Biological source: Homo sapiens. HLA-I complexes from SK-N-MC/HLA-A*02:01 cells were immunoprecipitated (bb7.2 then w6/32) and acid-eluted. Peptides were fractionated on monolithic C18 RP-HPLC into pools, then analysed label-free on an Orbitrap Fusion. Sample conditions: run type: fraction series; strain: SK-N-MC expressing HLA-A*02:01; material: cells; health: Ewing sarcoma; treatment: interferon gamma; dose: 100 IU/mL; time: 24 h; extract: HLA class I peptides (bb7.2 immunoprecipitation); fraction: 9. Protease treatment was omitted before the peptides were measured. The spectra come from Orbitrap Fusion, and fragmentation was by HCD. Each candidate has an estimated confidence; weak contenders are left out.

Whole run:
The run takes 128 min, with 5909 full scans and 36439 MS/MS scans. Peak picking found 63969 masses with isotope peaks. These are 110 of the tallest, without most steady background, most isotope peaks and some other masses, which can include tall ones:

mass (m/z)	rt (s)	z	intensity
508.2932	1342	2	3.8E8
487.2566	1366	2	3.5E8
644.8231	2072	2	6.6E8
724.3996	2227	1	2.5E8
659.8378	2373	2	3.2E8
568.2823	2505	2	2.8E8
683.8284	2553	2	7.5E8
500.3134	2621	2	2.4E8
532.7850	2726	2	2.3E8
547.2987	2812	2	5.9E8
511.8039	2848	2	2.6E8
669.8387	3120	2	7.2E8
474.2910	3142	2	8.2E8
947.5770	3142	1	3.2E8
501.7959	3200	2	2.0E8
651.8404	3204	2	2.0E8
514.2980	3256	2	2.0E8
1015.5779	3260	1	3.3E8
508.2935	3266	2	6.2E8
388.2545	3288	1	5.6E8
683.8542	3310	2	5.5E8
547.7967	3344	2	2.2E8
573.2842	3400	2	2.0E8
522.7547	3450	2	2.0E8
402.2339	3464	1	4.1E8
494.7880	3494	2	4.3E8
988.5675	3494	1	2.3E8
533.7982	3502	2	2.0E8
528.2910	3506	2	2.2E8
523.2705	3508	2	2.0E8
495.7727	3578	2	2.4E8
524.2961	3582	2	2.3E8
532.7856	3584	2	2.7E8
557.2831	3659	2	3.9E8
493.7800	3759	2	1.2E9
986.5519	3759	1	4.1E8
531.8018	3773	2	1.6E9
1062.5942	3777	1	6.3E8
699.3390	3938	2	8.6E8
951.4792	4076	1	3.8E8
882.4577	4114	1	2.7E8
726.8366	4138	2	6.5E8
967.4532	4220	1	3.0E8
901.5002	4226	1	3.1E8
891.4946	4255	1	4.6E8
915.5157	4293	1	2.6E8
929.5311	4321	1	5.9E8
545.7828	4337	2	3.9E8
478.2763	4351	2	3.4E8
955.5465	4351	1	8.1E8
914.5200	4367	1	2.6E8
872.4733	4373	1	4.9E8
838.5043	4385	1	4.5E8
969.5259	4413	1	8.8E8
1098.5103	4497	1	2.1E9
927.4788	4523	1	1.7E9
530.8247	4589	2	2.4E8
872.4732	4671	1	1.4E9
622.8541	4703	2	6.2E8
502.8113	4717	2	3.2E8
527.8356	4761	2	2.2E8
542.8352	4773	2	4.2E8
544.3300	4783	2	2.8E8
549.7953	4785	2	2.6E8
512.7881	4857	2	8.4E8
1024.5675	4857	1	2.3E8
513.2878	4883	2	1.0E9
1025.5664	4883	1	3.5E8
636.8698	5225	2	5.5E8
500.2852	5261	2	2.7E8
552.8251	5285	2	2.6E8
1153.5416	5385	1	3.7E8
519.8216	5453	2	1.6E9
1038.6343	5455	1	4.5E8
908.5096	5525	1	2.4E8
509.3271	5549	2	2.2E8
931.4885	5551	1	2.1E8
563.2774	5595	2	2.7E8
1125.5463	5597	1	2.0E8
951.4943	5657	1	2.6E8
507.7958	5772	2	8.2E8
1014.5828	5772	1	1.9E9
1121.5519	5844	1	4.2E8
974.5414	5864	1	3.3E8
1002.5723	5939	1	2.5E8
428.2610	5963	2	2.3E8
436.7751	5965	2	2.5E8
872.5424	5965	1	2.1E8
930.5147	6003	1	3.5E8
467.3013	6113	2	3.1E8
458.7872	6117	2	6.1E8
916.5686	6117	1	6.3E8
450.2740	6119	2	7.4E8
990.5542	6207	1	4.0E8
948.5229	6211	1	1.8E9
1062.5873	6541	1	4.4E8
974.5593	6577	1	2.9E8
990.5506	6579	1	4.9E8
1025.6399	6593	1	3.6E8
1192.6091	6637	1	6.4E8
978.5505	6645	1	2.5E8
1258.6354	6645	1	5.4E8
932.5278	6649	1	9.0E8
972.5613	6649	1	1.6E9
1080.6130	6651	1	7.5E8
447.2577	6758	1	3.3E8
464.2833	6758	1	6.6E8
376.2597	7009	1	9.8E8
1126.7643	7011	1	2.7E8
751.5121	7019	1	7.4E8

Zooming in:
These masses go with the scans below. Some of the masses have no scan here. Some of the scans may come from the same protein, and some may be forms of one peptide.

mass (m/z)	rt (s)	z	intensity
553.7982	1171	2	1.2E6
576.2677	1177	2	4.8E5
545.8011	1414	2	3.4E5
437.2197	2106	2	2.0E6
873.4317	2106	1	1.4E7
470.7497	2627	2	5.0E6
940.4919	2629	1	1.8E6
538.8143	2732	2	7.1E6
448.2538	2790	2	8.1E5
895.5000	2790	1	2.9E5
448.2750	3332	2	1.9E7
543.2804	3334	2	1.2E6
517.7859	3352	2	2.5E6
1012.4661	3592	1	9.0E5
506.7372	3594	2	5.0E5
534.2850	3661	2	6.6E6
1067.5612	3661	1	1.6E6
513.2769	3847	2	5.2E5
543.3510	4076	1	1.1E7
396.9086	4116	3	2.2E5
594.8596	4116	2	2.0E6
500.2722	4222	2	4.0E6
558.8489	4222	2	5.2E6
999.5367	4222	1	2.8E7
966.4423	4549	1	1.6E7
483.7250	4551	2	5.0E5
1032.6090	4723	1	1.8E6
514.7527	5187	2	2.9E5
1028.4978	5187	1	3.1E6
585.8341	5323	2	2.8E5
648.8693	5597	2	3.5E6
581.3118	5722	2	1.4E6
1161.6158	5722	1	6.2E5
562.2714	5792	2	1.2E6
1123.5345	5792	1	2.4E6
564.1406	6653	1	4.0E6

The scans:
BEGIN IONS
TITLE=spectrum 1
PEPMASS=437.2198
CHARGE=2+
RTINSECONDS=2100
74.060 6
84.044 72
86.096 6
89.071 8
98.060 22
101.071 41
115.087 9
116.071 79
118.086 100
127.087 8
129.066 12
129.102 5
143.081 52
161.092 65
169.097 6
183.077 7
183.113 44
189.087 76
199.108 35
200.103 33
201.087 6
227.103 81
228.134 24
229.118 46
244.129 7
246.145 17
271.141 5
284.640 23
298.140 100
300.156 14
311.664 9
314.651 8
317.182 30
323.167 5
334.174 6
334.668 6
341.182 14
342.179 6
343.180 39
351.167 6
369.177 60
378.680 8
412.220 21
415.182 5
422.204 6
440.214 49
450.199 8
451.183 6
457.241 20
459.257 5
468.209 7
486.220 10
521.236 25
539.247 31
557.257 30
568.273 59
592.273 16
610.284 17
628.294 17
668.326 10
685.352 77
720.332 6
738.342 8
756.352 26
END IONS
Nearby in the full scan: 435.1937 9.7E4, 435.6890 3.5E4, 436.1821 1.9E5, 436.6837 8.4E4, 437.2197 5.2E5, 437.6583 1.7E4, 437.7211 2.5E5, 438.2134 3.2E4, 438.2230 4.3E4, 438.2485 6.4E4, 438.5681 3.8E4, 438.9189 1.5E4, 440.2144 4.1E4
Top hit: STPEAAAQV, probability 99%
Protein: Elongation factor 1-gamma (EEF1G, P26641)
Identified fragments: {"74.060": "imm. T", "84.044": "imm. E-H2O", "101.071": "imm. Q", "118.086": "y1", "161.092": "a2", "189.087": "b2", "228.134": "y2-H2O", "229.118": "y2-NH3", "246.145": "y2", "271.141": "AAQ internal", "298.140": "PEA internal", "300.156": "y3-NH3", "317.182": "y3", "342.179": "AAAQ internal", "369.177": "PEAA internal", "415.182": "b4", "440.214": "PEAAA internal", "459.257": "y5", "468.209": "b5-H2O", "486.220": "b5", "539.247": "b6-H2O", "557.257": "b6", "568.273": "PEAAAQ internal", "610.284": "b7-H2O", "628.294": "b7", "668.326": "y7-NH3", "685.352": "y7", "738.342": "b8-H2O", "756.352": "b8"}

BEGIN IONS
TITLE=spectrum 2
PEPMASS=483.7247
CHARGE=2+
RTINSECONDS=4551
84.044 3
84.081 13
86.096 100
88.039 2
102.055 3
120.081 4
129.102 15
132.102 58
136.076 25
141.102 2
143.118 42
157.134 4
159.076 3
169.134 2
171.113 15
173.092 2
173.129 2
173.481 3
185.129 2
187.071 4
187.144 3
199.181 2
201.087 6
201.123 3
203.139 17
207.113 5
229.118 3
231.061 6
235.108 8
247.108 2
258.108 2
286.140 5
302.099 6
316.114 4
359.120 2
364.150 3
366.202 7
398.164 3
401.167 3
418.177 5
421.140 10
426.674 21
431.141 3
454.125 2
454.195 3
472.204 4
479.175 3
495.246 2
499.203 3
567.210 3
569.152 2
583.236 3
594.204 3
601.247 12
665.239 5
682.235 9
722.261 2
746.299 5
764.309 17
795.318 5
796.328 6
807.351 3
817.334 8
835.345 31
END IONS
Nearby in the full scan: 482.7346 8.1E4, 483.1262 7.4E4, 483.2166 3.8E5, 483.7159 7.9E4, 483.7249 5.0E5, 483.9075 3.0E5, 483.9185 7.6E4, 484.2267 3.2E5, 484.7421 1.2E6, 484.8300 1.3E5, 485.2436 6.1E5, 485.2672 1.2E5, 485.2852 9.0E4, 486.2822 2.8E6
Top hit: GLDDAEYAL, probability 99%
Protein: Oxysterols receptor LXR-beta (NR1H2, P55055)
Identified fragments: {"84.044": "imm. E-H2O", "86.096": "imm. L/I", "88.039": "imm. D", "102.055": "imm. E", "132.102": "y1", "136.076": "imm. Y", "143.118": "a2", "159.076": "DA-CO internal", "171.113": "b2", "173.092": "AE-CO internal", "185.129": "y2-H2O", "187.071": "DA internal", "201.087": "AE internal", "201.123": "LD-CO internal", "203.139": "y2", "207.113": "YA-CO internal", "229.118": "LD internal", "231.061": "DD internal", "235.108": "YA internal", "286.140": "b3", "302.099": "DDA internal", "316.114": "DAE internal", "364.150": "AEY internal", "366.202": "y3", "401.167": "b4", "431.141": "DDAE internal", "454.195": "b5-H2O", "472.204": "b5", "479.175": "DAEY internal", "495.246": "y4", "583.236": "b6-H2O", "601.247": "b6", "746.299": "b7-H2O", "764.309": "b7", "807.351": "a8", "817.334": "b8-H2O", "835.345": "b8"}

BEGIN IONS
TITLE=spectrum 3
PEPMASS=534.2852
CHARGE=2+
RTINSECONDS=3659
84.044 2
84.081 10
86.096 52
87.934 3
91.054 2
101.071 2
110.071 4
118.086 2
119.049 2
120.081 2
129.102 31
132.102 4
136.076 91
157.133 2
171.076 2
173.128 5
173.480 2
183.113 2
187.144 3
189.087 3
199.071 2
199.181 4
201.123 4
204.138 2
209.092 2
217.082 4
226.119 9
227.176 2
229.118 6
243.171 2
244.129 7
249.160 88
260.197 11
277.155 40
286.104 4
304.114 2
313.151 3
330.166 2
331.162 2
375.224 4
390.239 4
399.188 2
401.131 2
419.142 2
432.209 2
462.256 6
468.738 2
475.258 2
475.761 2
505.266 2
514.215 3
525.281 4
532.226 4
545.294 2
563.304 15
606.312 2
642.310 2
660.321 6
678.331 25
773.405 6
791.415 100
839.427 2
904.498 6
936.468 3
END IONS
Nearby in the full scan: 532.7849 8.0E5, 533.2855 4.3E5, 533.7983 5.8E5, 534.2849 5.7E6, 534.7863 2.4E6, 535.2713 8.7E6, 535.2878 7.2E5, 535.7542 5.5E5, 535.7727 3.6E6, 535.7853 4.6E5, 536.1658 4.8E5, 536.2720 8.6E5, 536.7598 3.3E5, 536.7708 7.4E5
Top hit: YILDTSDKL, probability 99%
Protein: Protein mono-ADP-ribosyltransferase TIPARP (TIPARP, Q7Z3E1)
Identified fragments: {"84.081": "imm. K-NH3", "86.096": "imm. L/I", "132.102": "y1", "136.076": "imm. Y", "171.076": "TS-H2O internal", "189.087": "TS internal", "199.071": "DT-H2O internal", "199.181": "IL-CO internal", "201.123": "LD-CO internal", "217.082": "DT internal", "227.176": "IL internal", "229.118": "LD internal", "243.171": "y2-NH3", "244.129": "DK internal", "249.160": "a2", "260.197": "y2", "277.155": "b2", "286.104": "DTS-H2O internal", "304.114": "DTS internal", "313.151": "SDK-H2O internal", "330.166": "LDT internal", "331.162": "SDK internal", "375.224": "y3", "390.239": "b3", "419.142": "DTSD internal", "432.209": "TSDK internal", "462.256": "y4", "468.738": "b8²⁺", "505.266": "b4", "525.281": "precursor-H2O²⁺", "545.294": "y5-H2O", "563.304": "y5", "606.312": "b5", "660.321": "y6-H2O", "678.331": "y6", "773.405": "y7-H2O", "791.415": "y7", "904.498": "y8", "936.468": "b8"}

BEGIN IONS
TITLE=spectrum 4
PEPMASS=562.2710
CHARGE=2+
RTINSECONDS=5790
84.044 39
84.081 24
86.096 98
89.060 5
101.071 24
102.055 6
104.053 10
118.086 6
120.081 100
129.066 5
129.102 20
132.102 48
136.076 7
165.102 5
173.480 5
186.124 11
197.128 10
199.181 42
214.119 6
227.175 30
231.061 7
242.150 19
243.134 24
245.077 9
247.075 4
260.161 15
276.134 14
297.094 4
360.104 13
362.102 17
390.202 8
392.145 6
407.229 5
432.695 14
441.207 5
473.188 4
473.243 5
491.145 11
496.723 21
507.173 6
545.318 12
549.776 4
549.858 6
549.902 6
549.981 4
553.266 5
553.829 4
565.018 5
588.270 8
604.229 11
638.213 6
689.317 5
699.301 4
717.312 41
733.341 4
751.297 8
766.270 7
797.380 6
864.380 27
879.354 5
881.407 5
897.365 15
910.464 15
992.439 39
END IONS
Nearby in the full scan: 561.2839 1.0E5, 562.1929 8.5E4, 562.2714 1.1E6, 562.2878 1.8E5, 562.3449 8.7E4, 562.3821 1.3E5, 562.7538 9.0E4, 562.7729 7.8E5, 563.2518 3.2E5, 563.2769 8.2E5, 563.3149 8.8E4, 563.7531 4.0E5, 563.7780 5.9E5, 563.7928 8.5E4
Top hit: IIMDDEFQL, probability 99%
Protein: ADP-ribosylation factor-like protein 2-binding protein (ARL2BP, Q9Y2Y0)
Identified fragments: {"84.044": "imm. E-H2O", "86.096": "imm. L/I", "101.071": "imm. Q", "102.055": "imm. E", "104.053": "imm. M", "120.081": "imm. F", "132.102": "y1", "199.181": "a2", "227.175": "b2", "231.061": "DD internal", "242.150": "y2-H2O", "243.134": "y2-NH3", "245.077": "DE internal", "247.075": "MD internal", "260.161": "y2", "276.134": "FQ internal", "360.104": "DDE internal", "362.102": "MDD internal", "390.202": "y3-NH3", "392.145": "DEF internal", "407.229": "y3", "473.243": "b4", "491.145": "MDDE internal", "507.173": "DDEF internal", "553.266": "precursor-H2O²⁺", "588.270": "b5", "689.317": "a6", "699.301": "b6-H2O", "717.312": "b6", "864.380": "b7", "879.354": "y7-H2O", "897.365": "y7", "992.439": "b8"}

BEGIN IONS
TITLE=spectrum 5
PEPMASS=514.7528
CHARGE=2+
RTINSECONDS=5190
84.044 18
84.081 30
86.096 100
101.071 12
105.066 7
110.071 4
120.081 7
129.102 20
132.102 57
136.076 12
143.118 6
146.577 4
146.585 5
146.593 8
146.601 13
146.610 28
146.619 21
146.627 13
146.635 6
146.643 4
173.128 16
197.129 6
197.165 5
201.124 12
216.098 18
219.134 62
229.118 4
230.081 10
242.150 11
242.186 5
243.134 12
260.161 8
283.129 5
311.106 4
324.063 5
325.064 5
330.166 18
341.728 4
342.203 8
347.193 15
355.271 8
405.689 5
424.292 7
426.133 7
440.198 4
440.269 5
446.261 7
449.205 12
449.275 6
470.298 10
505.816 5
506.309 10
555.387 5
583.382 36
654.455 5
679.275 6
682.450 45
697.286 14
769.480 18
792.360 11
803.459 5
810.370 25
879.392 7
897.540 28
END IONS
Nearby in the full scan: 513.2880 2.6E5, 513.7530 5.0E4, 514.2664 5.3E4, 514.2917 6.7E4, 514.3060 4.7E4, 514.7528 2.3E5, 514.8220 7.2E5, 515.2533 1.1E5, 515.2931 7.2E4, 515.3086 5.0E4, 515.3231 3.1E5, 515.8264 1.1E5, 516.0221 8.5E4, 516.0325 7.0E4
Top hit: YM(+15.99)DASLISL, probability 99%
Protein: Peroxisome proliferator-activated receptor gamma coactivator-related protein 1 (PPRC1, Q5VV67)
Identified fragments: {"86.096": "imm. L/I", "132.102": "y1", "136.076": "imm. Y", "201.124": "y2-H2O", "219.134": "y2", "311.106": "b2", "426.133": "b3", "679.275": "b6-H2O", "697.286": "b6", "792.360": "b7-H2O", "810.370": "b7", "879.392": "b8-H2O"}

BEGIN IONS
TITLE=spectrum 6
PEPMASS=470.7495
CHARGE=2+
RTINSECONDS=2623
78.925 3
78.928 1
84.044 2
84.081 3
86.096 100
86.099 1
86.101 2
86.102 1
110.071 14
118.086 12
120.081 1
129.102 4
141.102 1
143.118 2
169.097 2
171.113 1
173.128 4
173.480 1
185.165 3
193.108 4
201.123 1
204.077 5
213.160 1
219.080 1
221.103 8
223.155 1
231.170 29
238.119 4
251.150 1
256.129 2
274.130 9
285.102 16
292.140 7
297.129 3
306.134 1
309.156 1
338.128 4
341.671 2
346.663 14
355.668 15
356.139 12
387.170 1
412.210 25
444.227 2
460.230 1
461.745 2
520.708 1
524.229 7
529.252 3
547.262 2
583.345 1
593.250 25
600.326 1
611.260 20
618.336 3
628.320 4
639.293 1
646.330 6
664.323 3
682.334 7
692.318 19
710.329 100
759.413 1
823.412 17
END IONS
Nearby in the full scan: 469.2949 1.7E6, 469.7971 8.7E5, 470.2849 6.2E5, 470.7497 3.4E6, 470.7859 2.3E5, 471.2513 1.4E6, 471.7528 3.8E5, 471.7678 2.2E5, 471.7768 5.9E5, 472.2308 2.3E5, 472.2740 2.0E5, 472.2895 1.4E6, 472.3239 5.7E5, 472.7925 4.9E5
Top hit: HM(+15.99)APASVLV, probability 99%
Protein: Zinc phosphodiesterase ELAC protein 2 (ELAC2, Q9BQ52)
Identified fragments: {"86.096": "imm. L/I", "110.071": "imm. H", "118.086": "y1", "141.102": "AP-CO internal", "169.097": "AP internal", "213.160": "y2-H2O", "219.080": "M(+15.99)A internal", "221.103": "b2-CH4SO", "231.170": "y2", "238.119": "PAS-H2O internal", "256.129": "PAS internal", "285.102": "b2", "292.140": "b3-CH4SO", "297.129": "b6-H2O²⁺", "306.134": "b6²⁺", "338.128": "b3-H2O", "346.663": "b7-H2O²⁺", "355.668": "b7²⁺", "356.139": "b3", "387.170": "M(+15.99)APA internal", "412.210": "b8²⁺", "460.230": "b5-CH4SO", "461.745": "precursor-H2O²⁺", "524.229": "b5", "547.262": "b6-CH4SO", "593.250": "b6-H2O", "611.260": "b6", "646.330": "b7-CH4SO", "682.334": "a7", "692.318": "b7-H2O", "710.329": "b7", "759.413": "b8-CH4SO", "823.412": "b8"}

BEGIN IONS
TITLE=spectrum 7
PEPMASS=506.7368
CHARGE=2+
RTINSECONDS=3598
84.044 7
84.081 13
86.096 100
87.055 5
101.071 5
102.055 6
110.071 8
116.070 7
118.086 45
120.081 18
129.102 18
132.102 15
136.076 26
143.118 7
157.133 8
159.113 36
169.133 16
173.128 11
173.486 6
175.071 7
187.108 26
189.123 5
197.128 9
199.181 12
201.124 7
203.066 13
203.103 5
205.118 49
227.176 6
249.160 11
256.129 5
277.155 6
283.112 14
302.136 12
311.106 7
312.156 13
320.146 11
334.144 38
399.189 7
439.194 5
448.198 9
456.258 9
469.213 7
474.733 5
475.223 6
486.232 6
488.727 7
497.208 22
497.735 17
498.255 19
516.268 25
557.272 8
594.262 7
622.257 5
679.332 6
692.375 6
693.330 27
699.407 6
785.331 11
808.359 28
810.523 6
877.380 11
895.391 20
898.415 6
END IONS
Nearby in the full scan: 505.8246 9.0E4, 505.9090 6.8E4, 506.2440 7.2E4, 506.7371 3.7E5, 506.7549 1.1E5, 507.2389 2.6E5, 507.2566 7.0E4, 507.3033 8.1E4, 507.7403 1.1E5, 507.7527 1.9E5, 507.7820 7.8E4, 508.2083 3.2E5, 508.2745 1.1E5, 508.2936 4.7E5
Top hit: SVM(+15.99)YPVDSV, probability 99%
Protein: Mitoferrin-1 (SLC25A37, Q9NYZ2)
Identified fragments: {"118.086": "y1", "136.076": "imm. Y", "159.113": "a2", "169.133": "PV-CO internal", "175.071": "DS-CO internal", "187.108": "b2", "197.128": "PV internal", "203.066": "DS internal", "205.118": "y2", "283.112": "M(+15.99)Y-CO internal", "302.136": "y3-H2O", "311.106": "M(+15.99)Y internal", "312.156": "PVD internal", "320.146": "y3", "334.144": "b3", "399.189": "PVDS internal", "469.213": "a4", "475.223": "YPVD internal", "497.208": "b4", "497.735": "precursor-H2O²⁺", "498.255": "y5-H2O", "516.268": "y5", "594.262": "b5", "679.332": "y6", "693.330": "b6", "808.359": "b7", "877.380": "b8-H2O", "895.391": "b8"}

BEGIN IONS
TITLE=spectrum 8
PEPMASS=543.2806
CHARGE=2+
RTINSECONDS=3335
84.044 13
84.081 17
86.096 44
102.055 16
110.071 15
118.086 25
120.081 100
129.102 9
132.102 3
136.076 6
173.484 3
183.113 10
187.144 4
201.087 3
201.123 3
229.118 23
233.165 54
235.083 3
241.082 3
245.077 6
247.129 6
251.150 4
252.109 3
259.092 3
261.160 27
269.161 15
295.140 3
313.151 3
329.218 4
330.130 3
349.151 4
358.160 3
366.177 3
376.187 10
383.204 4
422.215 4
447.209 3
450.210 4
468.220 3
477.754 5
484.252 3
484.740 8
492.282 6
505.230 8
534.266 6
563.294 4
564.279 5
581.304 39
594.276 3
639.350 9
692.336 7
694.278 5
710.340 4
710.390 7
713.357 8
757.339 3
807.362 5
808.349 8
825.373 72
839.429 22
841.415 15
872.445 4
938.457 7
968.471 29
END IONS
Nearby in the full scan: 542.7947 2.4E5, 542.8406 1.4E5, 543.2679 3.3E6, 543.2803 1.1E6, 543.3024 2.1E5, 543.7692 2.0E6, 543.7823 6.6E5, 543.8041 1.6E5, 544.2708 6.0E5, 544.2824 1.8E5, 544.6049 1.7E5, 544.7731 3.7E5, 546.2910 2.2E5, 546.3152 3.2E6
Top hit: KTVYFAEEV, probability 99%
Protein: Cysteine and glycine-rich protein 1 (CSRP1, P21291)
Identified fragments: {"84.044": "imm. E-H2O", "84.081": "imm. K-NH3", "102.055": "imm. E", "118.086": "y1", "120.081": "imm. F", "136.076": "imm. Y", "229.118": "y2-H2O", "247.129": "y2", "329.218": "b3", "330.130": "AEE internal", "358.160": "y3-H2O", "447.209": "y4", "484.740": "b8²⁺", "492.282": "b4", "594.276": "y5", "639.350": "b5", "710.390": "b6", "757.339": "y6", "839.429": "b7", "968.471": "b8"}
Likely co-fragmented peptide: FLDEPTNHL [z=2] - y1 132.102, b2 261.160, y2 269.161, b3 376.187, y3 383.204, y4 484.252, b4 505.230, y5 581.304, y7 825.373, y8 938.457

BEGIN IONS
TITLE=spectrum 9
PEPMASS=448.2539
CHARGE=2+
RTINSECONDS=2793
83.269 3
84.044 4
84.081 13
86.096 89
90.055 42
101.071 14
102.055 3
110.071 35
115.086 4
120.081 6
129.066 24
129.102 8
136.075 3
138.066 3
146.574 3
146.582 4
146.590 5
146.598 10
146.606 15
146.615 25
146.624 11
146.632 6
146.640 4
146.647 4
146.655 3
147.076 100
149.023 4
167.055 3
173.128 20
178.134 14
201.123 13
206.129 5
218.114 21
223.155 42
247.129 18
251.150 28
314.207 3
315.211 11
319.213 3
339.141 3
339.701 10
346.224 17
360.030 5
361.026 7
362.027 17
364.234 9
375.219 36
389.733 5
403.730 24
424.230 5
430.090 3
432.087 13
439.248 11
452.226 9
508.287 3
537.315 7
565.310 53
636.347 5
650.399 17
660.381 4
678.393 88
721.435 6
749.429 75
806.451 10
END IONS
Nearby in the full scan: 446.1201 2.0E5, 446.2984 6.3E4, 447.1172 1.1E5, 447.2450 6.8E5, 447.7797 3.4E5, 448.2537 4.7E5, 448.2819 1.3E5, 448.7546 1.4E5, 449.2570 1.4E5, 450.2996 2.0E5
Top hit: HIISGGLAGA, probability 99%
Protein: Mitoferrin-1 (SLC25A37, Q9NYZ2)
Identified fragments: {"86.096": "imm. L/I", "90.055": "y1", "110.071": "imm. H", "129.066": "y2-H2O", "147.076": "y2", "173.128": "IS-CO internal", "201.123": "IS internal", "218.114": "y3", "223.155": "a2", "251.150": "b2", "314.207": "IIS internal", "339.701": "b7²⁺", "346.224": "b3-H2O", "364.234": "b3", "375.219": "b8²⁺", "403.730": "b9²⁺", "439.248": "precursor-H2O²⁺", "508.287": "b5", "537.315": "a6", "565.310": "b6", "650.399": "a7", "660.381": "b7-H2O", "678.393": "b7", "721.435": "a8", "749.429": "b8", "806.451": "b9"}

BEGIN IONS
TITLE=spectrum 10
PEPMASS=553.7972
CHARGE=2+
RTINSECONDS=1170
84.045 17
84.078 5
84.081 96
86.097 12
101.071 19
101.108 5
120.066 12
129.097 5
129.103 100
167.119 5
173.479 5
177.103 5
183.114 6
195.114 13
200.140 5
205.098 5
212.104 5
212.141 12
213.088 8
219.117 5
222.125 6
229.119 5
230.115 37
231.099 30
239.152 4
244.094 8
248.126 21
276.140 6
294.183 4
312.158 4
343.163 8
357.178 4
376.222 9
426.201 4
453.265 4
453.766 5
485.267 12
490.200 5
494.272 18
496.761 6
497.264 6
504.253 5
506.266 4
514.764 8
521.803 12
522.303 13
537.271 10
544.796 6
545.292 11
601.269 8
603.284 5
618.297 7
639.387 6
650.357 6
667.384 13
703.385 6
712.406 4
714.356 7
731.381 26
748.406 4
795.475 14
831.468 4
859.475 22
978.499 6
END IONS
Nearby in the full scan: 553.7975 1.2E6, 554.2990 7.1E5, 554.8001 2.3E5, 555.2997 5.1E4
Top hit: KM(+15.99)VENIKQT, probability 99%
Protein: Sister chromatid cohesion protein PDS5 homolog B (PDS5B, Q9NTI5)
Identified fragments: {"84.045": "imm. E-H2O", "84.081": "imm. K-NH3", "86.097": "imm. L/I", "101.071": "imm. Q", "101.108": "a1", "120.066": "y1", "212.141": "b2-CH4SO", "230.115": "y2-H2O", "231.099": "y2-NH3", "248.126": "y2", "276.140": "b2", "343.163": "VEN internal", "357.178": "ENI internal", "376.222": "y3", "485.267": "b8-H2O²⁺", "490.200": "M(+15.99)VEN internal", "494.272": "b8²⁺", "504.253": "b4", "521.803": "precursor-CH4SO²⁺", "522.303": "precursor-CH4SO²⁺ 13C", "544.796": "precursor-H2O²⁺", "545.292": "precursor-NH3²⁺", "601.269": "b5-NH3", "618.297": "b5", "667.384": "b6-CH4SO", "703.385": "a6", "714.356": "b6-NH3", "731.381": "b6", "795.475": "b7-CH4SO", "831.468": "y7", "859.475": "b7", "978.499": "y8"}

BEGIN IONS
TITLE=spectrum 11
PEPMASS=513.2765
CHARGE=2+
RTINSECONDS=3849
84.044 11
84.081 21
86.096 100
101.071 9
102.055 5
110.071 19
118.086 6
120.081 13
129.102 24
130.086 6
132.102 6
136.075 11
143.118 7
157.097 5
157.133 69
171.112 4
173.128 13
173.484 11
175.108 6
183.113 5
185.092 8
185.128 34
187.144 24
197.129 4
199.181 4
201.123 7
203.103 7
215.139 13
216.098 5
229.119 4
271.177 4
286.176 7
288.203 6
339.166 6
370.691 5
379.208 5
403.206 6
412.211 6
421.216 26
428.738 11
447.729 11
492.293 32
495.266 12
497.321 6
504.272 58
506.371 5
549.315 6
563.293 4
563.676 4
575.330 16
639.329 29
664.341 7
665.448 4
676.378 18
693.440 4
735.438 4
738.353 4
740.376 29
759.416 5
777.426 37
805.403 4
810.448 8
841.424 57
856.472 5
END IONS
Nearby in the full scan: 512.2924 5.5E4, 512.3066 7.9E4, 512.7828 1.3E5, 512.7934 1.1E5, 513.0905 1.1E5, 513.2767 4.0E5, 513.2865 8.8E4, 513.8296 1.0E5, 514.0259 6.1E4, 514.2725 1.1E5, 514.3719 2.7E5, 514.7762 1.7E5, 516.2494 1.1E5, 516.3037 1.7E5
Top hit: ALTTM(+15.99)GFRL, probability 99%
Protein: Sorcin (SRI, P30626)
Identified fragments: {"86.096": "imm. L/I", "120.081": "imm. F", "132.102": "y1", "157.133": "a2", "175.108": "TT-CO internal", "185.092": "TT-H2O internal", "185.128": "b2", "187.144": "LT-CO internal", "197.129": "LT-H2O internal", "203.103": "TT internal", "215.139": "LT internal", "271.177": "y2-NH3", "286.176": "b3", "288.203": "y2", "370.691": "y6²⁺", "412.211": "y7-H2O²⁺", "421.216": "y7²⁺", "447.729": "b8²⁺", "492.293": "y4", "504.272": "precursor-H2O²⁺", "575.330": "y5-CH4SO", "639.329": "y5", "676.378": "y6-CH4SO", "738.353": "b7", "740.376": "y6", "777.426": "y7-CH4SO", "841.424": "y7"}

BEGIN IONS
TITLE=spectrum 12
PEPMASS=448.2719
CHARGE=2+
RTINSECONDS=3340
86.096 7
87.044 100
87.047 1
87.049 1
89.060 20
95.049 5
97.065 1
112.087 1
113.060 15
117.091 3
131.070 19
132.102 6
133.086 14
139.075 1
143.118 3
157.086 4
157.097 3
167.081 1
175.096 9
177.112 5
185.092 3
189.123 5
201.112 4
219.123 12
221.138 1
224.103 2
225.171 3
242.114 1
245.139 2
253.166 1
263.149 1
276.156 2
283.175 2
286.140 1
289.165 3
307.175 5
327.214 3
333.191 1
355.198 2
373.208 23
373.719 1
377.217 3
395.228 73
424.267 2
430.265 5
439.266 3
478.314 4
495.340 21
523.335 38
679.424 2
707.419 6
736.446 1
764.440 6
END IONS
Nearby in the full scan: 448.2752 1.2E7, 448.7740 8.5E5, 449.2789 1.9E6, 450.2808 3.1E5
Top hit: RLGPVPSGL, probability 99%
Protein: Probable fibrosin-1 (FBRS, Q9HAH7)
Identified fragments: {"86.096": "imm. L/I", "112.087": "imm. R-NH3", "132.102": "y1", "189.123": "y2", "224.103": "PSG-H2O internal", "242.114": "PSG internal", "253.166": "b2-NH3", "276.156": "y3", "327.214": "b3", "355.198": "y4-H2O", "373.208": "y4", "373.719": "b8-H2O²⁺", "424.267": "b4", "439.266": "precursor-H2O²⁺", "495.340": "a5", "523.335": "b5", "679.424": "a7", "707.419": "b7", "736.446": "a8", "764.440": "b8"}

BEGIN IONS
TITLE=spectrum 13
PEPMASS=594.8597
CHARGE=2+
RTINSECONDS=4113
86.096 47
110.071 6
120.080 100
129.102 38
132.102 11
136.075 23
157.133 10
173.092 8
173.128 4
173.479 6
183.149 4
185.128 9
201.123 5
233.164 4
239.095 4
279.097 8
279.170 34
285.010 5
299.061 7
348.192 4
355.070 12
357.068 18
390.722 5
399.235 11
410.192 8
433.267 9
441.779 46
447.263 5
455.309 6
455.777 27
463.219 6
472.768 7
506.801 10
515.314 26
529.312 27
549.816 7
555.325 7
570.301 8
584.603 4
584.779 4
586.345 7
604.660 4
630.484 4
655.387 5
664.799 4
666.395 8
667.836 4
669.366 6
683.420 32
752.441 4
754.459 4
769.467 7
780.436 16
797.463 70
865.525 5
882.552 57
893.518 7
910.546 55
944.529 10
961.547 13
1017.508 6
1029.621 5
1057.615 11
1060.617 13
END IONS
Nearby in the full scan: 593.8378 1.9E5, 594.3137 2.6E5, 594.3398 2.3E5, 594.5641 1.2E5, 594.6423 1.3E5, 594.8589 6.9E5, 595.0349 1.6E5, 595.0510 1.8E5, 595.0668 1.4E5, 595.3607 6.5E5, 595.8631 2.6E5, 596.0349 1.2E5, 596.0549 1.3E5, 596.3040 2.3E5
Top hit: KVARLDNIFL, probability 99%
Protein: Zinc phosphodiesterase ELAC protein 2 (ELAC2, Q9BQ52)
Identified fragments: {"86.096": "imm. L/I", "120.080": "imm. F", "132.102": "y1", "279.170": "y2", "390.722": "b7-NH3²⁺", "399.235": "b7²⁺", "447.263": "b8-NH3²⁺", "455.309": "b4", "455.777": "b8²⁺", "472.768": "y8-NH3²⁺", "529.312": "b9²⁺", "586.345": "precursor-NH3²⁺", "666.395": "b6-NH3", "683.420": "b6", "769.467": "a7", "780.436": "b7-NH3", "797.463": "b7", "882.552": "a8", "893.518": "b8-NH3", "910.546": "b8", "961.547": "y8", "1029.621": "a9", "1057.615": "b9", "1060.617": "y9"}

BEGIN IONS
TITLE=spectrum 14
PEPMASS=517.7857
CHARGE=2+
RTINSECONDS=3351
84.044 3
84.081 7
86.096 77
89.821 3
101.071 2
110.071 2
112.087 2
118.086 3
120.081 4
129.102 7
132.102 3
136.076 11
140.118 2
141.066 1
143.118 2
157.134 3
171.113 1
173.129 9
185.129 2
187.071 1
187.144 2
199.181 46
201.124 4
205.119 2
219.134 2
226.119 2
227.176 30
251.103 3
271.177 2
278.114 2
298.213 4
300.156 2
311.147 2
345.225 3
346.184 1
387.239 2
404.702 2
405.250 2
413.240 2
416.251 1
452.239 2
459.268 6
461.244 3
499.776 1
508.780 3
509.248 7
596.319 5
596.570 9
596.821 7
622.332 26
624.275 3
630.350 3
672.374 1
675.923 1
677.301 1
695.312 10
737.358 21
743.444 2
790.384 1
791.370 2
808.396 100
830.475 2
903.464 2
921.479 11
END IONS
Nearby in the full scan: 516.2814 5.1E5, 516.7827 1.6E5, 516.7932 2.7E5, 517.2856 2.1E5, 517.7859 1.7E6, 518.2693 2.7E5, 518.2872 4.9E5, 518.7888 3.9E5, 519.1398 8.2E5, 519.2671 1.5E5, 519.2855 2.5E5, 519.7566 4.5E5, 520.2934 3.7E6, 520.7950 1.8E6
Top hit: LLADYNGRL, probability 99%
Protein: Regulation of nuclear pre-mRNA domain-containing protein 1A (RPRD1A, Q96P16)
Identified fragments: {"86.096": "imm. L/I", "112.087": "imm. R-NH3", "132.102": "y1", "136.076": "imm. Y", "157.134": "LA-CO internal", "185.129": "LA internal", "187.071": "AD internal", "199.181": "a2", "227.176": "b2", "271.177": "y2-NH3", "278.114": "YN internal", "298.213": "b3", "300.156": "LAD internal", "345.225": "y3", "404.702": "y7²⁺", "413.240": "b4", "452.239": "b8²⁺", "459.268": "y4", "461.244": "y8²⁺", "508.780": "precursor-H2O²⁺", "622.332": "y5", "737.358": "y6", "790.384": "y7-H2O", "791.370": "y7-NH3", "808.396": "y7", "903.464": "b8", "921.479": "y8"}
Likely co-fragmented peptide: KLYPQLSSV [z=2] - y1 118.086, y2 205.119, b3 405.250, y6 630.350, b6 743.444, b7 830.475

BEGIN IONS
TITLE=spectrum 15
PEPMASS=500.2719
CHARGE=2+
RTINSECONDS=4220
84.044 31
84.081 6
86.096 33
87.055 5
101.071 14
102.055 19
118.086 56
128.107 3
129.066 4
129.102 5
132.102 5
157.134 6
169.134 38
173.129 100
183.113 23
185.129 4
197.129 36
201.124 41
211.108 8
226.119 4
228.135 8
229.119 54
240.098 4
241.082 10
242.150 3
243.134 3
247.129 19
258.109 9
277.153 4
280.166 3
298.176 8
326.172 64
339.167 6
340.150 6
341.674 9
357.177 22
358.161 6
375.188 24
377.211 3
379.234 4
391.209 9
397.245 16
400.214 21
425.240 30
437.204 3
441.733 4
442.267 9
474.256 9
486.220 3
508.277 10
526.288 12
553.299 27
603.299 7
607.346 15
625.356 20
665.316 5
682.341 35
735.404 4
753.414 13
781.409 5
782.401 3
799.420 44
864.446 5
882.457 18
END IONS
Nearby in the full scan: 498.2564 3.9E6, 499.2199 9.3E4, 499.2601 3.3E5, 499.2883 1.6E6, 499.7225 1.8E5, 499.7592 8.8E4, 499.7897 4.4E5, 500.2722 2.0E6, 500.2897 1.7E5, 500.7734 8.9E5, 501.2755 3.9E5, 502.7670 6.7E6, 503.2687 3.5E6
Top hit: SLPVEVQEV, probability 99%
Protein: Regulation of nuclear pre-mRNA domain-containing protein 1A (RPRD1A, Q96P16)
Identified fragments: {"84.044": "imm. E-H2O", "86.096": "imm. L/I", "101.071": "imm. Q", "102.055": "imm. E", "118.086": "y1", "169.134": "PV-CO internal", "173.129": "a2", "183.113": "b2-H2O", "197.129": "PV internal", "201.124": "b2", "228.135": "VQ internal", "229.119": "y2-H2O", "240.098": "QE-H2O internal", "247.129": "y2", "258.109": "QE internal", "280.166": "b3-H2O", "298.176": "b3", "326.172": "PVE internal", "357.177": "y3-H2O", "358.161": "y3-NH3", "375.188": "y3", "379.234": "b4-H2O", "397.245": "b4", "425.240": "PVEV internal", "474.256": "y4", "486.220": "EVQE internal", "508.277": "b5-H2O", "526.288": "b5", "553.299": "PVEVQ internal", "603.299": "y5", "607.346": "b6-H2O", "625.356": "b6", "682.341": "PVEVQE internal", "735.404": "b7-H2O", "753.414": "b7", "781.409": "y7-H2O", "782.401": "y7-NH3", "799.420": "y7", "864.446": "b8-H2O", "882.457": "b8"}

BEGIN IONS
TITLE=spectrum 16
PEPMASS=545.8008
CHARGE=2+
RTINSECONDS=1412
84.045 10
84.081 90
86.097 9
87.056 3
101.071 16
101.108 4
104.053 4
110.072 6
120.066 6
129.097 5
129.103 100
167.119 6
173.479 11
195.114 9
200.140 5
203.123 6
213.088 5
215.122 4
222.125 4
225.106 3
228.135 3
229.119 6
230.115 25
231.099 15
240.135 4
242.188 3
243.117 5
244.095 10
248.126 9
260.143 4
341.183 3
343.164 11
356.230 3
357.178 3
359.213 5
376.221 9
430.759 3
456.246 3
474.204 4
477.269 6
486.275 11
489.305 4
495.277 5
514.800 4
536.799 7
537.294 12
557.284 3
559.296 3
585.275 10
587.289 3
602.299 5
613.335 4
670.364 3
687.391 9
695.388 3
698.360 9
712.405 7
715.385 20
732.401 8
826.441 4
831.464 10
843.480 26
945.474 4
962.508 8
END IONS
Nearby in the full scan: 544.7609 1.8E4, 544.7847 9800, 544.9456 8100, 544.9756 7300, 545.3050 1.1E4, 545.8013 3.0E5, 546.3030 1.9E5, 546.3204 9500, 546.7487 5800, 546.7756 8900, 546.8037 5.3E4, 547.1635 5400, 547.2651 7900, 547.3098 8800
Compared with scan 10, the neutral mass is about 15.99 Da lighter. Shared peaks include scan 10's y1, y2, y3 and y7. Shifted by that mass, divided by the ion's charge: scan 10's b2 to 260.143, b5 to 602.299, b6 to 715.385, b7 to 843.480, b8²⁺ to 486.275.
Top hit: KMVENIKQT, probability 99%
Protein: Sister chromatid cohesion protein PDS5 homolog B (PDS5B, Q9NTI5)
Identified fragments: {"84.045": "imm. E-H2O", "84.081": "imm. K-NH3", "86.097": "imm. L/I", "87.056": "imm. N", "101.071": "imm. Q", "101.108": "a1", "104.053": "imm. M", "120.066": "y1", "230.115": "y2-H2O", "231.099": "y2-NH3", "243.117": "b2-NH3", "248.126": "y2", "260.143": "b2", "343.164": "VEN internal", "356.230": "NIK internal", "357.178": "ENI internal", "359.213": "b3", "376.221": "y3", "456.246": "VENI internal", "474.204": "MVEN internal", "477.269": "b8-H2O²⁺", "486.275": "b8²⁺", "489.305": "y4", "536.799": "precursor-H2O²⁺", "537.294": "precursor-NH3²⁺", "585.275": "b5-NH3", "602.299": "b5", "687.391": "a6", "698.360": "b6-NH3", "715.385": "b6", "831.464": "y7", "843.480": "b7", "945.474": "y8-NH3", "962.508": "y8"}

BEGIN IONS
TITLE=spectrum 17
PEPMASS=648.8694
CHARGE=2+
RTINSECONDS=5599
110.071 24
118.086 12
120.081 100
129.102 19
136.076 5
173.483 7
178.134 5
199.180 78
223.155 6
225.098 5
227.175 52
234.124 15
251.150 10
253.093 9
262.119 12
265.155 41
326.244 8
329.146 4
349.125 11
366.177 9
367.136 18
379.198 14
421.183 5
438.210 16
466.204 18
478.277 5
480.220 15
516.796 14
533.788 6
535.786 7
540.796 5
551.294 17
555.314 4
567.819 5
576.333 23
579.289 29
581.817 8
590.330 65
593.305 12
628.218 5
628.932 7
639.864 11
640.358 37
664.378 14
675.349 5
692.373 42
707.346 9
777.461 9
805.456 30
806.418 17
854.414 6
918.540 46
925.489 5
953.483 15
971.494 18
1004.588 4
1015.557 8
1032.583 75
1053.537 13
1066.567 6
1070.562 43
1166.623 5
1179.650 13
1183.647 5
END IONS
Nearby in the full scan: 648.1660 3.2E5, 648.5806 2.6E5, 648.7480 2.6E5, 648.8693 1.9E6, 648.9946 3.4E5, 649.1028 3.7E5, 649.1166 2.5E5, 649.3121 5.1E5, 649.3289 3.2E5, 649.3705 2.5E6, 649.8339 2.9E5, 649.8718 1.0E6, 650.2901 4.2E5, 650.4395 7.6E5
Top hit: LLVNDHLLNFV, probability 99%
Protein: Sister chromatid cohesion protein PDS5 homolog B (PDS5B, Q9NTI5)
Identified fragments: {"110.071": "imm. H", "118.086": "y1", "120.081": "imm. F", "199.180": "a2", "223.155": "HL-CO internal", "225.098": "DH-CO internal", "227.175": "b2", "234.124": "NF-CO internal", "251.150": "HL internal", "253.093": "DH internal", "262.119": "NF internal", "265.155": "y2", "326.244": "b3", "329.146": "VND internal", "366.177": "DHL internal", "367.136": "NDH internal", "379.198": "y3", "466.204": "VNDH internal", "478.277": "HLLN internal", "480.220": "NDHL internal", "516.796": "b9²⁺", "535.786": "y9²⁺", "555.314": "b5", "581.817": "b10-NH3²⁺", "590.330": "b10²⁺", "639.864": "precursor-H2O²⁺", "640.358": "precursor-NH3²⁺", "664.378": "a6", "675.349": "b6-NH3", "692.373": "b6", "777.461": "a7", "805.456": "b7", "918.540": "b8", "953.483": "y8-H2O", "971.494": "y8", "1004.588": "a9", "1015.557": "b9-NH3", "1032.583": "b9", "1053.537": "y9-NH3", "1070.562": "y9", "1166.623": "y10-NH3", "1179.650": "b10", "1183.647": "y10"}

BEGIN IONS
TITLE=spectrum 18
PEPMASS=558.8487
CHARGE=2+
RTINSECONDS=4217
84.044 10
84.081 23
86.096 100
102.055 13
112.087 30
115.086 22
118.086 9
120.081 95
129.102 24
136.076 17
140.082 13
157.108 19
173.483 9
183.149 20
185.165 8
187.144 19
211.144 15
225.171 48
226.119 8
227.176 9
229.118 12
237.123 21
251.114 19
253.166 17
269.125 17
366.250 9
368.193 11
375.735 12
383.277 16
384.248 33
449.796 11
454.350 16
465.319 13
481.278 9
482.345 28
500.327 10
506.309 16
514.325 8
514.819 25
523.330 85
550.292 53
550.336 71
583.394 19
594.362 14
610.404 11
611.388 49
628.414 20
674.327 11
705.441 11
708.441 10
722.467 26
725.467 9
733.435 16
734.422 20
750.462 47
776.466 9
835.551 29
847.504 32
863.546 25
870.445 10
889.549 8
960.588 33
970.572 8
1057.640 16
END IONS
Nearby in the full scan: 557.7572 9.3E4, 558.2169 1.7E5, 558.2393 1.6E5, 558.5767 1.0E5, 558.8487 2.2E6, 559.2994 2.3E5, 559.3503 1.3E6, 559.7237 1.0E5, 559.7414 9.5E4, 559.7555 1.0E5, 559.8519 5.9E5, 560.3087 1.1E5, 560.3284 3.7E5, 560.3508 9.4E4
Top hit: RLLVERIFA, probability 99%
Protein: Sister chromatid cohesion protein PDS5 homolog B (PDS5B, Q9NTI5)
Identified fragments: {"84.044": "imm. E-H2O", "86.096": "imm. L/I", "102.055": "imm. E", "112.087": "imm. R-NH3", "120.081": "imm. F", "227.176": "LL internal", "229.118": "VE internal", "237.123": "y2", "253.166": "b2-NH3", "366.250": "b3-NH3", "375.735": "b6-NH3²⁺", "383.277": "b3", "384.248": "b6²⁺", "454.350": "a4", "465.319": "b4-NH3", "482.345": "b4", "506.309": "y4", "514.325": "b8²⁺", "550.336": "precursor-NH3²⁺", "583.394": "a5", "594.362": "b5-NH3", "611.388": "b5", "734.422": "y6", "750.462": "b6-NH3", "847.504": "y7", "863.546": "b7-NH3", "960.588": "y8"}

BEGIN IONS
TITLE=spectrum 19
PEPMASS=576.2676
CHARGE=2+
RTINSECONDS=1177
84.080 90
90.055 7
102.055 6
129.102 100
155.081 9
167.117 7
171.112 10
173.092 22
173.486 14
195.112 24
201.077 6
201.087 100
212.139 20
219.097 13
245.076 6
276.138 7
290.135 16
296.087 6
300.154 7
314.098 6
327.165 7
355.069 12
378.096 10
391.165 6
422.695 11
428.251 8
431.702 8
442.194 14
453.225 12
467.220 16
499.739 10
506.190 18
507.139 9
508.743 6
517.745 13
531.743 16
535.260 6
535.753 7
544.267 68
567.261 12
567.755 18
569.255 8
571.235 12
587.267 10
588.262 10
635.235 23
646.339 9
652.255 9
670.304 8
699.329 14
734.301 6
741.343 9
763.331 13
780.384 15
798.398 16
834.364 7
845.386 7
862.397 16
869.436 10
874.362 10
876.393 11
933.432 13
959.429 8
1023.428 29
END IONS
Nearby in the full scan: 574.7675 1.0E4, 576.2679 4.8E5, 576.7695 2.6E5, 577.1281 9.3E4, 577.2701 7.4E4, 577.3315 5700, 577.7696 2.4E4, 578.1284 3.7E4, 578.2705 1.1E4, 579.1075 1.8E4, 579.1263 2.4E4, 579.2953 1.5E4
Top hit: KM(+15.99)DDEKVAEA, probability 99%
Protein: Sister chromatid cohesion protein PDS5 homolog B (PDS5B, Q9NTI5)
Identified fragments: {"84.080": "imm. K-NH3", "90.055": "y1", "102.055": "imm. E", "201.087": "y2-H2O", "212.139": "b2-CH4SO", "219.097": "y2", "276.138": "b2", "290.135": "y3", "300.154": "VAE internal", "327.165": "b3-CH4SO", "378.096": "M(+15.99)DD internal", "391.165": "b3", "422.695": "b7-H2O²⁺", "428.251": "EKVA internal", "431.702": "b7²⁺", "442.194": "b4-CH4SO", "467.220": "b8²⁺", "506.190": "b4", "507.139": "M(+15.99)DDE internal", "531.743": "b9²⁺", "544.267": "precursor-CH4SO²⁺", "567.261": "precursor-H2O²⁺", "567.755": "precursor-NH3²⁺", "571.235": "b5-CH4SO", "635.235": "b5", "646.339": "y6", "699.329": "b6-CH4SO", "763.331": "b6", "798.398": "b7-CH4SO", "862.397": "b7", "869.436": "b8-CH4SO", "876.393": "y8", "933.432": "b8", "959.429": "y9-CH4SO", "1023.428": "y9"}

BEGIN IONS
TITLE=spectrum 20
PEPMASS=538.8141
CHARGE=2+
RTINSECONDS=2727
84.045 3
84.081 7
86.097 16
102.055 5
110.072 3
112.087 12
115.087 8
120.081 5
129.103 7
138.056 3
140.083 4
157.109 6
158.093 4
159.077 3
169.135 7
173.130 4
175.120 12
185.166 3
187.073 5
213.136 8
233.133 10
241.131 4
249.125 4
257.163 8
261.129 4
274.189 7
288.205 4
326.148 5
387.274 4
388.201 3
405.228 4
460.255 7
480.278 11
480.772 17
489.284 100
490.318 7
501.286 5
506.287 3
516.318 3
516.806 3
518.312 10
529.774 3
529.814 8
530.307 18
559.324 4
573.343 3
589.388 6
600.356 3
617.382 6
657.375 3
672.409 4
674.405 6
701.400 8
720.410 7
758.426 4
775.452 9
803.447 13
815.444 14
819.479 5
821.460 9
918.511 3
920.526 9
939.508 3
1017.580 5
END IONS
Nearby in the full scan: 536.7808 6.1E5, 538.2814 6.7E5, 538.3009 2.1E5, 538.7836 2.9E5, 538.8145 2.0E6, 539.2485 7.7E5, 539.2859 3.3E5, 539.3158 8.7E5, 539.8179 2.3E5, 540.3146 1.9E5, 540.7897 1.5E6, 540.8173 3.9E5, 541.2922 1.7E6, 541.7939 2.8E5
Top hit: RTFLVGERV, probability 99%
Protein: Elongation factor 1-gamma (EEF1G, P26641)
Identified fragments: {"84.045": "imm. E-H2O", "86.097": "imm. L/I", "102.055": "imm. E", "112.087": "imm. R-NH3", "120.081": "imm. F", "241.131": "b2-NH3", "257.163": "y2-NH3", "274.189": "y2", "388.201": "b3-NH3", "405.228": "b3", "460.255": "y4", "480.278": "b8²⁺", "490.318": "a4", "501.286": "b4-NH3", "518.312": "b4", "529.814": "precursor-H2O²⁺", "530.307": "precursor-NH3²⁺", "559.324": "y5", "589.388": "a5", "600.356": "b5-NH3", "617.382": "b5", "657.375": "b6-NH3", "672.409": "y6", "674.405": "b6", "775.452": "a7", "803.447": "b7", "819.479": "y7", "920.526": "y8"}
Likely co-fragmented peptide: M(+15.99)LNGQEVRL [z=2] - b2 261.129, y2 288.205, y3 387.274, y4 516.318, y6 701.400, y7 815.444

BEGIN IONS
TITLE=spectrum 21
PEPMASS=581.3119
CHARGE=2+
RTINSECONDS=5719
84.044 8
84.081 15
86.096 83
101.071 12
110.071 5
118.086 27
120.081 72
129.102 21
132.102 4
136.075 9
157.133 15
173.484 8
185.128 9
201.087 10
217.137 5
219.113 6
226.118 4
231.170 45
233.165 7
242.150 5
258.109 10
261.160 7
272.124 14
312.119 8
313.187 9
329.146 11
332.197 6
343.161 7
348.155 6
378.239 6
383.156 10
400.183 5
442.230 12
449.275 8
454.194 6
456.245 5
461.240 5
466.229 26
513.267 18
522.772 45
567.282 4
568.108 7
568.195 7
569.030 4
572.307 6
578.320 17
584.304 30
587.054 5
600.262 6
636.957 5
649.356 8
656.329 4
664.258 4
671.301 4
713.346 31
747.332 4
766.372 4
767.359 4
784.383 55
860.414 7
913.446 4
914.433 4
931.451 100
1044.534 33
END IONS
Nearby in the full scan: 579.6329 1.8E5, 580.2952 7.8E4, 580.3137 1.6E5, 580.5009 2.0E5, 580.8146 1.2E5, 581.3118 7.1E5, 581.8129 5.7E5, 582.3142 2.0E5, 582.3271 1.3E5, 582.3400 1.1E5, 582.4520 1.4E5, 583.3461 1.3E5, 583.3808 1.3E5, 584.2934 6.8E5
Top hit: ALQEAAEAFLV, probability 99%
Protein: Histone H3-like centromeric protein A (CENPA, P49450)
Identified fragments: {"84.044": "imm. E-H2O", "86.096": "imm. L/I", "101.071": "imm. Q", "118.086": "y1", "120.081": "imm. F", "157.133": "a2", "185.128": "b2", "201.087": "EA internal", "219.113": "AF internal", "231.170": "y2", "233.165": "FL-CO internal", "242.150": "LQ internal", "258.109": "QE internal", "261.160": "FL internal", "272.124": "EAA internal", "313.187": "b3", "329.146": "QEA internal", "332.197": "AFL internal", "343.161": "AAEA internal", "348.155": "EAF internal", "378.239": "y3", "400.183": "QEAA internal", "442.230": "b4", "449.275": "y4", "461.240": "EAFL internal", "513.267": "b5", "567.282": "b6-NH3", "572.307": "precursor-H2O²⁺", "578.320": "y5", "584.304": "b6", "649.356": "y6", "713.346": "b7", "766.372": "b8-H2O", "767.359": "b8-NH3", "784.383": "b8", "913.446": "b9-H2O", "914.433": "b9-NH3", "931.451": "b9", "1044.534": "b10"}

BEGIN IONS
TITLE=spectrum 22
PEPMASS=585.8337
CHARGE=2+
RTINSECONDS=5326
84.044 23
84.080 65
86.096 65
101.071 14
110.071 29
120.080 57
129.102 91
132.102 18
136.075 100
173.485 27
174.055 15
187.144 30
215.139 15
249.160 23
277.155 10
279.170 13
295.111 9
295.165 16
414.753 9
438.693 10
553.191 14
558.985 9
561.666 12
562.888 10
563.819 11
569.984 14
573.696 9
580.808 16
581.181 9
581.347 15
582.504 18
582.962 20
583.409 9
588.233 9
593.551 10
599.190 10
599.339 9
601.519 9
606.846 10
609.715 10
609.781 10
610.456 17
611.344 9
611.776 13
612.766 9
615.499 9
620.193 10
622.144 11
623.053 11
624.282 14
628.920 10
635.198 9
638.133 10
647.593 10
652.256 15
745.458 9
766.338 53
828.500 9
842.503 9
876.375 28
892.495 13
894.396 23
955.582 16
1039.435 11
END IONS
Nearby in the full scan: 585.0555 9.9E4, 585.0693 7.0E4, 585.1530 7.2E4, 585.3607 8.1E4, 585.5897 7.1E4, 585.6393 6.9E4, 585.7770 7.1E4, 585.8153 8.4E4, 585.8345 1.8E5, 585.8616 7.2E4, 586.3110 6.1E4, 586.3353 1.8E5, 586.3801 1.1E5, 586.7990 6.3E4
Top hit: KLKDIFM(+15.99)FI, probability 90%
Protein: Sister chromatid cohesion protein PDS5 homolog B (PDS5B, Q9NTI5)
Identified fragments: {"84.080": "imm. K-NH3", "86.096": "imm. L/I", "120.080": "imm. F", "132.102": "y1", "279.170": "y2", "745.458": "b6", "828.500": "b7-CH4SO", "892.495": "b7"}

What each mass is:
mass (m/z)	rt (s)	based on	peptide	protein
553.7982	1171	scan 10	KM(+15.99)VENIKQT	PDS5B
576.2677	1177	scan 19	KM(+15.99)DDEKVAEA	PDS5B
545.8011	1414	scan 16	KMVENIKQT	PDS5B
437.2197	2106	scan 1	STPEAAAQV	EEF1G
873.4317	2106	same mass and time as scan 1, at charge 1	STPEAAAQV	EEF1G
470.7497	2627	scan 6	HM(+15.99)APASVLV	ELAC2
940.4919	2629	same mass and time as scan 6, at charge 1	HM(+15.99)APASVLV	ELAC2
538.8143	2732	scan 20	RTFLVGERV	EEF1G
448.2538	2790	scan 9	HIISGGLAGA	SLC25A37
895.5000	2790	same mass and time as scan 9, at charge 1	HIISGGLAGA	SLC25A37
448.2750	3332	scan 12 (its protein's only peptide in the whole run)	RLGPVPSGL	FBRS (rests on one peptide)
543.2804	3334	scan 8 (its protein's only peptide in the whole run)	KTVYFAEEV	CSRP1 (rests on one peptide)
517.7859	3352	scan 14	LLADYNGRL	RPRD1A
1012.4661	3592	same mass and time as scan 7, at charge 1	SVM(+15.99)YPVDSV	SLC25A37
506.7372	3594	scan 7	SVM(+15.99)YPVDSV	SLC25A37
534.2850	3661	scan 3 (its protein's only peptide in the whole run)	YILDTSDKL	TIPARP (rests on one peptide)
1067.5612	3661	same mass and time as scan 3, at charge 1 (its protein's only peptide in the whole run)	YILDTSDKL	TIPARP (rests on one peptide)
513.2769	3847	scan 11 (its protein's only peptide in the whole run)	ALTTM(+15.99)GFRL	SRI (rests on one peptide)
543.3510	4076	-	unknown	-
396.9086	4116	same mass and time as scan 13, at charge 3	KVARLDNIFL	ELAC2
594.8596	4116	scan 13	KVARLDNIFL	ELAC2
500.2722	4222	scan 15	SLPVEVQEV	RPRD1A
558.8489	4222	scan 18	RLLVERIFA	PDS5B
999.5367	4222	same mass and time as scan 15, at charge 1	SLPVEVQEV	RPRD1A
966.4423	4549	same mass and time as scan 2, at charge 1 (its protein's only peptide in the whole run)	GLDDAEYAL	NR1H2 (rests on one peptide)
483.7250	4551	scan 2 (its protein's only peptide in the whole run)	GLDDAEYAL	NR1H2 (rests on one peptide)
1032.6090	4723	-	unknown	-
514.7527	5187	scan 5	YM(+15.99)DASLISL	PPRC1
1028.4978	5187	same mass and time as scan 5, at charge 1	YM(+15.99)DASLISL	PPRC1
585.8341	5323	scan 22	KLKDIFM(+15.99)FI	PDS5B
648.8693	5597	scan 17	LLVNDHLLNFV	PDS5B
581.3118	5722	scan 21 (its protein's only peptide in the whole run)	ALQEAAEAFLV	CENPA (rests on one peptide)
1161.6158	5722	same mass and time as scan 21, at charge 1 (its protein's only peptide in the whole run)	ALQEAAEAFLV	CENPA (rests on one peptide)
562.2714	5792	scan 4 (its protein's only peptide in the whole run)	IIMDDEFQL	ARL2BP (rests on one peptide)
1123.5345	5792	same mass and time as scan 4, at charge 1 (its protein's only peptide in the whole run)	IIMDDEFQL	ARL2BP (rests on one peptide)
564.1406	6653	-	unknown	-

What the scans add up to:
- Scans 1 and 20: 2 peptides of Elongation factor 1-gamma (EEF1G, P26641). These scans cover residues 87-95 and 149-157 of its 437 residues.
- Scans 6 and 13: 2 peptides of Zinc phosphodiesterase ELAC protein 2 (ELAC2, Q9BQ52). These scans cover residues 101-110 and 342-350 of its 826 residues.
- Scans 7 and 9: 2 peptides of Mitoferrin-1 (SLC25A37, Q9NYZ2). These scans cover residues 61-69 and 237-246 of its 338 residues.
- Scans 10, 16, 17, 18, 19 and 22: 5 peptides of Sister chromatid cohesion protein PDS5 homolog B (PDS5B, Q9NTI5). These scans cover residues 102-110, 383-393, 452-460, 678-687 and 1042-1050 of its 1447 residues.
- Scans 14 and 15: 2 peptides of Regulation of nuclear pre-mRNA domain-containing protein 1A (RPRD1A, Q96P16). These scans cover residues 189-197 and 222-230 of its 312 residues.